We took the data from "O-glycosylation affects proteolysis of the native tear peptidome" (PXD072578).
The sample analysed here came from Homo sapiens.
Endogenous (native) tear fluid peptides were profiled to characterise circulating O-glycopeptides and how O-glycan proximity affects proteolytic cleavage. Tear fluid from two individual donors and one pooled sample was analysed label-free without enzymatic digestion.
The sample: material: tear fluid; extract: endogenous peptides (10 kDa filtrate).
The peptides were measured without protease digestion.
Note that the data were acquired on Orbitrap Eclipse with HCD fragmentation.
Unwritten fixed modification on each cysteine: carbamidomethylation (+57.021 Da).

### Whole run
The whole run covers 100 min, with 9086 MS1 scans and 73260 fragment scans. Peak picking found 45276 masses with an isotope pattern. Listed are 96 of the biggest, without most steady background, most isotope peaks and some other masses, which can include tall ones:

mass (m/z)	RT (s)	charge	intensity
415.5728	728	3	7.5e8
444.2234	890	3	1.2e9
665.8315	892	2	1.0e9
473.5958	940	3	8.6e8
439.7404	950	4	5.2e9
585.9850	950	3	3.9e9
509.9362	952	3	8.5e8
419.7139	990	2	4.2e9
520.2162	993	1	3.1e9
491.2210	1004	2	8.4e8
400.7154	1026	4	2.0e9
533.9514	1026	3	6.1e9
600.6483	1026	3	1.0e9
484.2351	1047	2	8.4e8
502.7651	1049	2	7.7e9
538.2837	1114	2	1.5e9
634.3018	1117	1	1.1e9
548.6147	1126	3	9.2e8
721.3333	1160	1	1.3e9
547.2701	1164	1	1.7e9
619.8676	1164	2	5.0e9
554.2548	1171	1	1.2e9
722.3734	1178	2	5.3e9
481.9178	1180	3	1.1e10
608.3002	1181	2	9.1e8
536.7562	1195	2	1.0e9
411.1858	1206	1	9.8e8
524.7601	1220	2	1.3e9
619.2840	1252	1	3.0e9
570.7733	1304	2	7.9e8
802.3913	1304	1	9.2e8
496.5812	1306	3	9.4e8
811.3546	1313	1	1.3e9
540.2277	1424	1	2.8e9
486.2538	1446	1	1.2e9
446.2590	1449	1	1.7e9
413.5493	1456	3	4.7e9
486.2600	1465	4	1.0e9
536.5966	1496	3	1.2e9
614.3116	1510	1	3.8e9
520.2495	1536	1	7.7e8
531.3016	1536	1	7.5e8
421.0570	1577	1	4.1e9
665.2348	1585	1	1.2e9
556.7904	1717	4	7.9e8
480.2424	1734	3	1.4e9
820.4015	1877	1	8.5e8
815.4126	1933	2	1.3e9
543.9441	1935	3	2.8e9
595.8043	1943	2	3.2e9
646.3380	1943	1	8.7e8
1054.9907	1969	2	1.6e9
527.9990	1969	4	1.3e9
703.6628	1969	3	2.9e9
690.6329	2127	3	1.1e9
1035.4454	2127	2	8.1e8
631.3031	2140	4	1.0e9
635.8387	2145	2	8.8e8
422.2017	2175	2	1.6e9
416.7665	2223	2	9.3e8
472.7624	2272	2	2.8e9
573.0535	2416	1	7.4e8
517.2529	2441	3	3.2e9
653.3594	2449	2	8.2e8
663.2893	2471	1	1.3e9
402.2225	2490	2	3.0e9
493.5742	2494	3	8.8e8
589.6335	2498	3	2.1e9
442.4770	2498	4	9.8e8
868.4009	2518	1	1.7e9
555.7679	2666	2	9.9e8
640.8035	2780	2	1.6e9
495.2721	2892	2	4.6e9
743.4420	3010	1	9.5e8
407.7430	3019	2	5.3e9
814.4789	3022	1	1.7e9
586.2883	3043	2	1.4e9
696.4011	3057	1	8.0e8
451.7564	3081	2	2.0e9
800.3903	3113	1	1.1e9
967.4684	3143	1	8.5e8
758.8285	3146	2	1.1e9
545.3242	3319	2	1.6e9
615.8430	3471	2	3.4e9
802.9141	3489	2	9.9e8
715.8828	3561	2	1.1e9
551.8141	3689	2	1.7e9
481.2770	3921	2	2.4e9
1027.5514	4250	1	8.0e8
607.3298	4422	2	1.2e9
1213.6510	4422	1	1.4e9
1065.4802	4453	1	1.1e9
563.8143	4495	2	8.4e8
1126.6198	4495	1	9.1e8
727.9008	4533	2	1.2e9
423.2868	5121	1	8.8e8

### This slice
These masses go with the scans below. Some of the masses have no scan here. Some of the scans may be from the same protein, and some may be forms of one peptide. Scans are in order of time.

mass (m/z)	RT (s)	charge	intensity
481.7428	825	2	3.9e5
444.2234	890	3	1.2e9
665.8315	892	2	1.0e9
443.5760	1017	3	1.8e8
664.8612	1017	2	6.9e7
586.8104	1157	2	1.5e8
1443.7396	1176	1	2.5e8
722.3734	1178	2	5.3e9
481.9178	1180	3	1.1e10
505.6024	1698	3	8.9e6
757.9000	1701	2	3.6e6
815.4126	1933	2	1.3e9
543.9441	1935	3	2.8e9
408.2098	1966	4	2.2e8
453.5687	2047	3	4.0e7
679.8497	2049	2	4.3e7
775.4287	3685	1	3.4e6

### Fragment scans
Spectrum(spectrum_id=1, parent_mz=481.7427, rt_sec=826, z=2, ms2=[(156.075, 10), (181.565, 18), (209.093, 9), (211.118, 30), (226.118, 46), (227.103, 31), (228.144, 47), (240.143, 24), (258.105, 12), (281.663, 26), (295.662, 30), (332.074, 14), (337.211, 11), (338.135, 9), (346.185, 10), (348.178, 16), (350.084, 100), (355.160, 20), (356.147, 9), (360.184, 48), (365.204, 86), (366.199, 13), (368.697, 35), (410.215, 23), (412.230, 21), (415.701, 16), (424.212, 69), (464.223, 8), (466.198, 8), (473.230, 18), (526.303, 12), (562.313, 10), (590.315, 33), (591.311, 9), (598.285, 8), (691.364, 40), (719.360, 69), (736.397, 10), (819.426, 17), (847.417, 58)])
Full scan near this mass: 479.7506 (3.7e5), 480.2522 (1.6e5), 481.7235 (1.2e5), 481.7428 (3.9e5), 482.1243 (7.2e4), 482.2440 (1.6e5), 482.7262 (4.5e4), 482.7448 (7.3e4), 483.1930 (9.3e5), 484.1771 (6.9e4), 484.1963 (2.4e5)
Best hit: ARHPQEQP
Confidence in the match: 85%
Other possibilities: other (15%)
Marked peaks:
b2-NH3: 211.118
y2-H2O: 226.118
y2-NH3: 227.103
b2: 228.144
b5^2: 295.662
a3: 337.211
b3-NH3: 348.178
y3-H2O: 355.160
y3-NH3: 356.147
b6^2: 360.184
b3: 365.204
b7-NH3^2: 415.701
b7^2: 424.212
p-NH3^2: 473.230
b5: 590.315
y5: 598.285
a6: 691.364
b6: 719.360
a7: 819.426
b7: 847.417

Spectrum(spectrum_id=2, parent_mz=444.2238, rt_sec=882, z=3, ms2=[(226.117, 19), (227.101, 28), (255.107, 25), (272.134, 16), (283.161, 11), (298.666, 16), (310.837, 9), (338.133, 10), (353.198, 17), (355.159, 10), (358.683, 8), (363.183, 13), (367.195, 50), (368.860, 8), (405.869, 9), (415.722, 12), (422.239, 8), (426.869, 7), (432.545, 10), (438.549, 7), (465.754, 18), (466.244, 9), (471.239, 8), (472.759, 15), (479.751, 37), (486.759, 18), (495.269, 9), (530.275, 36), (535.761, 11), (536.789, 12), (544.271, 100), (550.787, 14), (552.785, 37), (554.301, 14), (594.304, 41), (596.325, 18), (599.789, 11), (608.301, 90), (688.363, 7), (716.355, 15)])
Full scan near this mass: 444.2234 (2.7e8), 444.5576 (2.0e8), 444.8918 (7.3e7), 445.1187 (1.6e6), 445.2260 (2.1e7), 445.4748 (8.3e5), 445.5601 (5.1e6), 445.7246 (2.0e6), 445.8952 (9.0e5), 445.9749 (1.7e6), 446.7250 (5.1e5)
Against scan 1, the neutral mass is about 368.18 Da heavier. Moved by the same mass, divided by the ion's charge: that scan's b2 to 596.325 (b5 here), b5^2 to 479.751 (b8^2 here), b6^2 to 544.271 (b9^2 here), b7^2 to 608.301 (b10^2 here).
Best hit: DRPARHPQEQP
Confidence in the match: 99%
Marked peaks:
y2-H2O: 226.117
y2-NH3: 227.101
b2-NH3: 255.107
b2: 272.134
b5^2: 298.666
y3-H2O: 355.159
b6-NH3^2: 358.683
b6^2: 367.195
b7^2: 415.722
p-NH3^3: 438.549
b8-NH3^2: 471.239
b8^2: 479.751
b9-NH3^2: 535.761
b9^2: 544.271
b5: 596.325
b10-NH3^2: 599.789
b10^2: 608.301
b6-NH3: 716.355

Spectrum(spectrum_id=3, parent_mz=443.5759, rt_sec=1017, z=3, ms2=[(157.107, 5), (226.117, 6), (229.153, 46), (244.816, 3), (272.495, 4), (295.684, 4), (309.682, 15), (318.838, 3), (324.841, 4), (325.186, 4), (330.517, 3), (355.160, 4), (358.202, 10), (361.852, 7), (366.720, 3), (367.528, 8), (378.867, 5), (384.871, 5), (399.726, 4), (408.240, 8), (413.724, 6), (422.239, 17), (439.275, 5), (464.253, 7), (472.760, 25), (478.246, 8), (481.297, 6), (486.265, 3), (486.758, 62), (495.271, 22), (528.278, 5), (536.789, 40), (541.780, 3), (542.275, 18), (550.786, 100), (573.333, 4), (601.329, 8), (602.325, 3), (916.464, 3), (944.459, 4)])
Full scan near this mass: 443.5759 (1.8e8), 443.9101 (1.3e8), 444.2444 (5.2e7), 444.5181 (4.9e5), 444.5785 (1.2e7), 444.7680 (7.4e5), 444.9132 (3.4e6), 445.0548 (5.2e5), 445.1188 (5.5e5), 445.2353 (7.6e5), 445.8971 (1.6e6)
Best hit: RPARHPQEQPL
Confidence in the match: 99%
Marked peaks:
internal-PQ: 226.117
y2: 229.153
b5^2: 309.682
internal-PQE: 355.160
b7-NH3^2: 413.724
b7^2: 422.239
b8-NH3^2: 478.246
b4: 481.297
b8^2: 486.758
b9-H2O^2: 541.780
b9-NH3^2: 542.275
b9^2: 550.786
b5-NH3: 601.329

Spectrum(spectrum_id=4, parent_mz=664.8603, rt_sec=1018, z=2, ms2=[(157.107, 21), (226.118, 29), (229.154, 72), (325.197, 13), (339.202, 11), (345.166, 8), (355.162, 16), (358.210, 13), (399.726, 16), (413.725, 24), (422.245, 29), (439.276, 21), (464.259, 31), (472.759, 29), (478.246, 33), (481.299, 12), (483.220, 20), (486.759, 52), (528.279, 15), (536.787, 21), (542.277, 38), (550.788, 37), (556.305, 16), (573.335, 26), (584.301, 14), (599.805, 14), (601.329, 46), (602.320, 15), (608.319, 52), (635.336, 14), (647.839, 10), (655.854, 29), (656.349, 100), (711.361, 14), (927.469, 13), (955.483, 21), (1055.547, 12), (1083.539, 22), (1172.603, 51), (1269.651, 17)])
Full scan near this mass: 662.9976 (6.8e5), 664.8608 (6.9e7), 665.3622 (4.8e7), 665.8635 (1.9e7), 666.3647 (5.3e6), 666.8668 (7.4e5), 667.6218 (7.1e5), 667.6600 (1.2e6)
Same neutral mass as scan 3, at another charge and at about the same time. The peaks in common include that scan's b4, b7^2, b8^2, b9^2 and y2.
Best hit: RPARHPQEQPL
Confidence in the match: 99%
Marked peaks:
internal-PQ: 226.118
y2: 229.154
b3: 325.197
y3-H2O: 339.202
internal-PQE: 355.162
b6^2: 358.210
b7-NH3^2: 413.725
b7^2: 422.245
b8-NH3^2: 478.246
b4: 481.299
internal-PQEQ: 483.220
b8^2: 486.759
b9-NH3^2: 542.277
b9^2: 550.788
b5-NH3: 601.329
p-H2O^2: 655.854
p-NH3^2: 656.349
y6: 711.361
b8-NH3: 955.483
b9-NH3: 1083.539
y10: 1172.603

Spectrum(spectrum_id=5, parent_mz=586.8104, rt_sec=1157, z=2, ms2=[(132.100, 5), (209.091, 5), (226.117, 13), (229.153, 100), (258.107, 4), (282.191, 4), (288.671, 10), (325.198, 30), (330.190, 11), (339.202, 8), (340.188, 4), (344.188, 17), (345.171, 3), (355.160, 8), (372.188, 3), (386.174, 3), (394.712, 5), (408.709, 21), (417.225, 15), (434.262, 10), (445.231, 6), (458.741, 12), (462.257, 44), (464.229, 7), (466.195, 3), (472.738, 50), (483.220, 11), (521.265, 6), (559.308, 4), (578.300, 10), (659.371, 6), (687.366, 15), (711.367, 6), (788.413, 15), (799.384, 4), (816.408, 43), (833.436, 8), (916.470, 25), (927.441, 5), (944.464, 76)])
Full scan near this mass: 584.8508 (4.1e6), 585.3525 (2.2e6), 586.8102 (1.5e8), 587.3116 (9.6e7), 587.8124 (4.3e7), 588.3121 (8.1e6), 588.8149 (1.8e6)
Relative to scan 3, the neutral mass is about 156.10 Da lighter. Shared peaks include that scan's y2. Shifted by that mass, divided by the ion's charge: that scan's b4 to 325.198 (b3 here), b7^2 to 344.188 (b6^2 here), b8^2 to 408.709 (b7^2 here), b9^2 to 472.738 (b8^2 here).
Best hit: PARHPQEQPL
Confidence in the match: 99%
Marked peaks:
y1: 132.100
internal-PQ: 226.117
y2: 229.153
internal-QE: 258.107
b3: 325.198
y3-H2O: 339.202
y3-NH3: 340.188
b6^2: 344.188
internal-PQE: 355.160
b7^2: 408.709
a4: 434.262
b4-NH3: 445.231
b4: 462.257
b8-NH3^2: 464.229
b8^2: 472.738
internal-PQEQ: 483.220
b9^2: 521.265
b5: 559.308
p-NH3^2: 578.300
a6: 659.371
b6: 687.366
y6: 711.367
a7: 788.413
b7-NH3: 799.384
b7: 816.408
a8: 916.470
b8-NH3: 927.441
b8: 944.464

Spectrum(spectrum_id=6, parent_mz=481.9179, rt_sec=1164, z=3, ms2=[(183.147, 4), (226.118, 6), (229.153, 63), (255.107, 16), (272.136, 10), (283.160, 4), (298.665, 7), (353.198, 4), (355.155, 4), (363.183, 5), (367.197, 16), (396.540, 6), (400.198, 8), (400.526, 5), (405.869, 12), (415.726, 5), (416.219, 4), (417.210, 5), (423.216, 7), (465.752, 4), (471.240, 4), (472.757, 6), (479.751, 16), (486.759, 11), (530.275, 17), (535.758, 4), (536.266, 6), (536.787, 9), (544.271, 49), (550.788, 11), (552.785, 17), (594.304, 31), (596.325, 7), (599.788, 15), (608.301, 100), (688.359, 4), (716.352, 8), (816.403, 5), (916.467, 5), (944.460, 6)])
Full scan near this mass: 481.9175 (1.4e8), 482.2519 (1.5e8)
Relative to scan 2, this peptide measures about 113.08 Da heavier. Recurring here: scan 2's b2, b5, b5^2, b6^2, b7^2, b8^2, b9^2 and b10^2.
Best hit: DRPARHPQEQPL
Confidence in the match: 99%
Marked peaks:
internal-PQ: 226.118
y2: 229.153
b2-NH3: 255.107
b2: 272.136
b5^2: 298.665
b6^2: 367.197
b7^2: 415.726
b8-NH3^2: 471.240
b8^2: 479.751
b9-NH3^2: 535.758
b9^2: 544.271
b5: 596.325
b10-NH3^2: 599.788
b10^2: 608.301
b6-NH3: 716.352

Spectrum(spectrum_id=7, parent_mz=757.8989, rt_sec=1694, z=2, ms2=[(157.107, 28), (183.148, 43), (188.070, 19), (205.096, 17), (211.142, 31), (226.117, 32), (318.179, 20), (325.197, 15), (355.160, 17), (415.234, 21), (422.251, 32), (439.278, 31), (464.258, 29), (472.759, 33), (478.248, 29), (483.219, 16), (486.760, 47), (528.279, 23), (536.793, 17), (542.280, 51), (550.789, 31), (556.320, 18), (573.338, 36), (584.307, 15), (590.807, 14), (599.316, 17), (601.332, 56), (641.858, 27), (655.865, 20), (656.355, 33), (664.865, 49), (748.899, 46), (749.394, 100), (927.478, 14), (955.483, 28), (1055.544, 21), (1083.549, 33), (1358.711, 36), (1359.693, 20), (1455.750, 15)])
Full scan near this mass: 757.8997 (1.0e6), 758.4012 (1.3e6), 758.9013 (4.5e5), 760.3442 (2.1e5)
Compared with scan 4, the neutral mass is about 186.08 Da heavier. Shared peaks include scan 4's b3, b8^2 and b9^2. Moved by the same mass: that scan's y2 to 415.234 (y3 here).
Best hit: RPARHPQEQPLW
Confidence in the match: 99%
Marked peaks:
internal-PL-CO: 183.148
y1: 205.096
internal-PL: 211.142
internal-PQ: 226.117
y2: 318.179
b3: 325.197
internal-PQE: 355.160
y3: 415.234
b8-NH3^2: 478.248
internal-PQEQ: 483.219
b8^2: 486.760
b9-NH3^2: 542.280
b9^2: 550.789
b10-NH3^2: 590.807
b10^2: 599.316
b5-NH3: 601.332
b11^2: 655.865
p-H2O^2: 748.899
p-NH3^2: 749.394
b8-NH3: 955.483
b9-NH3: 1083.549
y11: 1358.711

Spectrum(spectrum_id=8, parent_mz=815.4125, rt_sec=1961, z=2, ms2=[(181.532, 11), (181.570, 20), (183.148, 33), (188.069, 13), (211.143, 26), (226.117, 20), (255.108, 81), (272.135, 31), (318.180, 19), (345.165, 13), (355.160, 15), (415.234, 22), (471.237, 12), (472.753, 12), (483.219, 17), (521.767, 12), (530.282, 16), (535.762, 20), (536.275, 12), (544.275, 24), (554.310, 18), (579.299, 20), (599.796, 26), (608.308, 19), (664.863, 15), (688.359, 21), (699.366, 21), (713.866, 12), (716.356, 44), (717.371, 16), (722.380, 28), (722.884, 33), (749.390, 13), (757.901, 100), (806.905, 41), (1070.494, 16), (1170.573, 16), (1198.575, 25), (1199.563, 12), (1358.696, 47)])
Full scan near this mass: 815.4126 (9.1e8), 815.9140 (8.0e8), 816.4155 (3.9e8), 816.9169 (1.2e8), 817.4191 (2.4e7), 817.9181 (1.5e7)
Against scan 7, this peptide measures about 115.03 Da heavier. Shared peaks include that scan's y2, y3 and y11. Shifted by that mass, divided by the ion's charge: that scan's b8^2 to 544.275 (b9^2 here), b9^2 to 608.308 (b10^2 here).
Best hit: DRPARHPQEQPLW
Confidence in the match: 90%
Marked peaks:
internal-PL-CO: 183.148
internal-PL: 211.143
internal-PQ: 226.117
b2-NH3: 255.108
b2: 272.135
y2: 318.180
internal-PQE: 355.160
y3: 415.234
b8-NH3^2: 471.237
internal-PQEQ: 483.219
b9-NH3^2: 535.762
b9^2: 544.275
b5-NH3: 579.299
b10^2: 608.308
b6-NH3: 716.356
y12-NH3^2: 749.390
y12^2: 757.901
p-NH3^2: 806.905
b10-NH3: 1198.575
y11: 1358.696

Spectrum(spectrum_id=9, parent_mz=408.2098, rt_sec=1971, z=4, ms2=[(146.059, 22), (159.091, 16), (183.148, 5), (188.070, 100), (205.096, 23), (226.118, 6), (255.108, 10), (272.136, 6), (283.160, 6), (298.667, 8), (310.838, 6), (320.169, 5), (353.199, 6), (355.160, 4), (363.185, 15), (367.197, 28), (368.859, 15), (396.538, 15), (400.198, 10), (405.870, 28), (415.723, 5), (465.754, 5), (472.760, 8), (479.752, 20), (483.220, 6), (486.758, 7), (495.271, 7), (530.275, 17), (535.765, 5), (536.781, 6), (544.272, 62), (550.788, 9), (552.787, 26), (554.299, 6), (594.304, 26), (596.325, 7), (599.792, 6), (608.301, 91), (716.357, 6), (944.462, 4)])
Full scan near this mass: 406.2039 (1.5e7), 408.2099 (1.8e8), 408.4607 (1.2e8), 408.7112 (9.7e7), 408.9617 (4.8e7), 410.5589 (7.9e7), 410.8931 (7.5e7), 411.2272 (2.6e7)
Same neutral mass as scan 8, in a different charge state and at about the same time. The peaks in common include scan 8's b2, b9^2 and b10^2.
Best hit: DRPARHPQEQPLW
Confidence in the match: 99%
Marked peaks:
imm. W: 159.091
y1: 205.096
internal-PQ: 226.118
b2-NH3: 255.108
b2: 272.136
b5^2: 298.667
b8^3: 320.169
internal-PQE: 355.160
b9^3: 363.185
b6^2: 367.197
b10^3: 405.870
b7^2: 415.723
b8^2: 479.752
internal-PQEQ: 483.220
b9-NH3^2: 535.765
b9^2: 544.272
b5: 596.325
b10-NH3^2: 599.792
b10^2: 608.301
b6-NH3: 716.357

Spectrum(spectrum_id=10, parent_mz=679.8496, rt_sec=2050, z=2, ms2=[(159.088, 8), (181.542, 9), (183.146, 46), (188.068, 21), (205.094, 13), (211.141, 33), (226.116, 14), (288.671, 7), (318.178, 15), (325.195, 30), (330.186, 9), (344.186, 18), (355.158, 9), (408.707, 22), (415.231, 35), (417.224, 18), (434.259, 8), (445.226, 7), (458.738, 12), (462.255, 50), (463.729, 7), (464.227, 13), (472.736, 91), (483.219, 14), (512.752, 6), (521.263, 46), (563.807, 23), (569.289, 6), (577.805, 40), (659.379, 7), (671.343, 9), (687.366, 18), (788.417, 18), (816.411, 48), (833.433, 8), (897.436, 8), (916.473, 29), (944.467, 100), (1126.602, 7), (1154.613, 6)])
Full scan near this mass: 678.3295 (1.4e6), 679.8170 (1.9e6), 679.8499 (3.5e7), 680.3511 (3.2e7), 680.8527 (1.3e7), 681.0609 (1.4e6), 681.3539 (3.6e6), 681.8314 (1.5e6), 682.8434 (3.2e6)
Against scan 7, the neutral mass is about 156.10 Da lighter. Shared peaks include scan 7's y1, y2 and y3. Shifted by that mass, divided by the ion's charge: that scan's b8^2 to 408.707 (b7^2 here), b9^2 to 472.736 (b8^2 here), b10^2 to 521.263 (b9^2 here), b11^2 to 577.805 (b10^2 here).
Best hit: PARHPQEQPLW
Confidence in the match: 99%
Marked peaks:
imm. W: 159.088
y1: 205.094
internal-PQ: 226.116
y2: 318.178
b3: 325.195
b6^2: 344.186
internal-PQE: 355.158
b7^2: 408.707
y3: 415.231
a4: 434.259
b4-NH3: 445.226
b4: 462.255
b8-H2O^2: 463.729
b8-NH3^2: 464.227
b8^2: 472.736
internal-PQEQ: 483.219
b9-NH3^2: 512.752
b9^2: 521.263
b10-NH3^2: 569.289
b10^2: 577.805
p-NH3^2: 671.343
b6: 687.366
a7: 788.417
b7: 816.411
y7: 897.436
a8: 916.473
b8: 944.467
a10: 1126.602
b10: 1154.613

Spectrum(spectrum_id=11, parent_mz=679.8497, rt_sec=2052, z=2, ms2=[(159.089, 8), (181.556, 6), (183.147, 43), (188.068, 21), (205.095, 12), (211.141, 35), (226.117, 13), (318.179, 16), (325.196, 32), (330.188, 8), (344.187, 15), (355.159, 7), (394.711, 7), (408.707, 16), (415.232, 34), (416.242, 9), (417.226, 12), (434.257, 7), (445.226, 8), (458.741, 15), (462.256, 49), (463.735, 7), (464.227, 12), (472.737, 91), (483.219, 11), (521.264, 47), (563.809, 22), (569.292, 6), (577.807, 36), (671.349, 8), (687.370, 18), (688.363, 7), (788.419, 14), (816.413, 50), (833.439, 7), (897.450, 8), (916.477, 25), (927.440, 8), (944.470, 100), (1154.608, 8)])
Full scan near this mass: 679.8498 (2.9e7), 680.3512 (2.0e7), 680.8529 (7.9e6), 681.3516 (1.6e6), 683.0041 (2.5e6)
The same precursor as scan 10 and at about the same time. Shared peaks include that scan's b8^2, b9^2, b10, b10^2, y1, y2, y3 and y7.
Best hit: PARHPQEQPLW
Confidence in the match: 99%
Marked peaks:
imm. W: 159.089
y1: 205.095
internal-PL: 211.141
internal-PQ: 226.117
y2: 318.179
b3: 325.196
b6^2: 344.187
internal-PQE: 355.159
b7^2: 408.707
y3: 415.232
b4-NH3: 445.226
b4: 462.256
b8-H2O^2: 463.735
b8-NH3^2: 464.227
b8^2: 472.737
internal-PQEQ: 483.219
b9^2: 521.264
b10-NH3^2: 569.292
b10^2: 577.807
p-NH3^2: 671.349
b6: 687.370
a7: 788.419
b7: 816.413
y7: 897.450
a8: 916.477
b8-NH3: 927.440
b8: 944.470
b10: 1154.608

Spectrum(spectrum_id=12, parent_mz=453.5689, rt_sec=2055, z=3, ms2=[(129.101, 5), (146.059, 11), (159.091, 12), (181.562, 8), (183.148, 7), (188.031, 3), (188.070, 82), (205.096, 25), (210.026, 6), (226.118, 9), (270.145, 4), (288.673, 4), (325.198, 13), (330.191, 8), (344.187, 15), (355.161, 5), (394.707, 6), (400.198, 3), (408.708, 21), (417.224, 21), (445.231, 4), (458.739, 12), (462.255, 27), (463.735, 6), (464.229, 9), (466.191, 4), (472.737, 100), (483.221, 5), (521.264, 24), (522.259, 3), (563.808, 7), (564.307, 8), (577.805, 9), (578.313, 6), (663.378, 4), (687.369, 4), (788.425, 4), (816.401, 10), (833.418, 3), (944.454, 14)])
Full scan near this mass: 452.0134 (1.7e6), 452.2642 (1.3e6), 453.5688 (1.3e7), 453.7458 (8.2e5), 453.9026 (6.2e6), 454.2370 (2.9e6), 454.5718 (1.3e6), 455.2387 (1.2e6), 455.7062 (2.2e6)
The same neutral mass as scan 11, at another charge and at about the same time. Shared peaks include scan 11's b6, b6^2, b7, b7^2, b8^2, b9^2, b10^2 and y1.
Best hit: PARHPQEQPLW
Confidence in the match: 99%
Marked peaks:
imm. W: 159.091
y1: 205.096
internal-PQ: 226.118
b3: 325.198
b6^2: 344.187
internal-PQE: 355.161
b7-NH3^2: 400.198
b7^2: 408.708
b4-NH3: 445.231
b4: 462.255
b8-H2O^2: 463.735
b8-NH3^2: 464.229
b8^2: 472.737
internal-PQEQ: 483.221
b9^2: 521.264
b10^2: 577.805
b6: 687.369
b7: 816.401

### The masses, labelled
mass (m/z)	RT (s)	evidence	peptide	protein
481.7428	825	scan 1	ARHPQEQP	PRR4
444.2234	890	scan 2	DRPARHPQEQP	PRR4
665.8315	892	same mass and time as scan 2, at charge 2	DRPARHPQEQP	PRR4
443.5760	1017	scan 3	RPARHPQEQPL	PRR4
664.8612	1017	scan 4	RPARHPQEQPL	PRR4
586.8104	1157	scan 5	PARHPQEQPL	PRR4
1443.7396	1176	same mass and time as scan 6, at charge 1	DRPARHPQEQPL	PRR4
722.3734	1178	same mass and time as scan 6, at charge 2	DRPARHPQEQPL	PRR4
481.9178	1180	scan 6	DRPARHPQEQPL	PRR4
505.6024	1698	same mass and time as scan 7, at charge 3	RPARHPQEQPLW	PRR4
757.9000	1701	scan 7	RPARHPQEQPLW	PRR4
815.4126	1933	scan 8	DRPARHPQEQPLW	PRR4
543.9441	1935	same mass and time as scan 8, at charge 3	DRPARHPQEQPLW	PRR4
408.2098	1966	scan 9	DRPARHPQEQPLW	PRR4
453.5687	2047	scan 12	PARHPQEQPLW	PRR4
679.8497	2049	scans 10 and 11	PARHPQEQPLW	PRR4
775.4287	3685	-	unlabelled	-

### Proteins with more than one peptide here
- Scans 1, 2, 3, 4, 5, 6, 7, 8, 9, 10, 11 and 12: 8 peptides of Proline-rich protein 4 (PRR4, Q16378). These scans cover residues 122-134 of its 134 residues.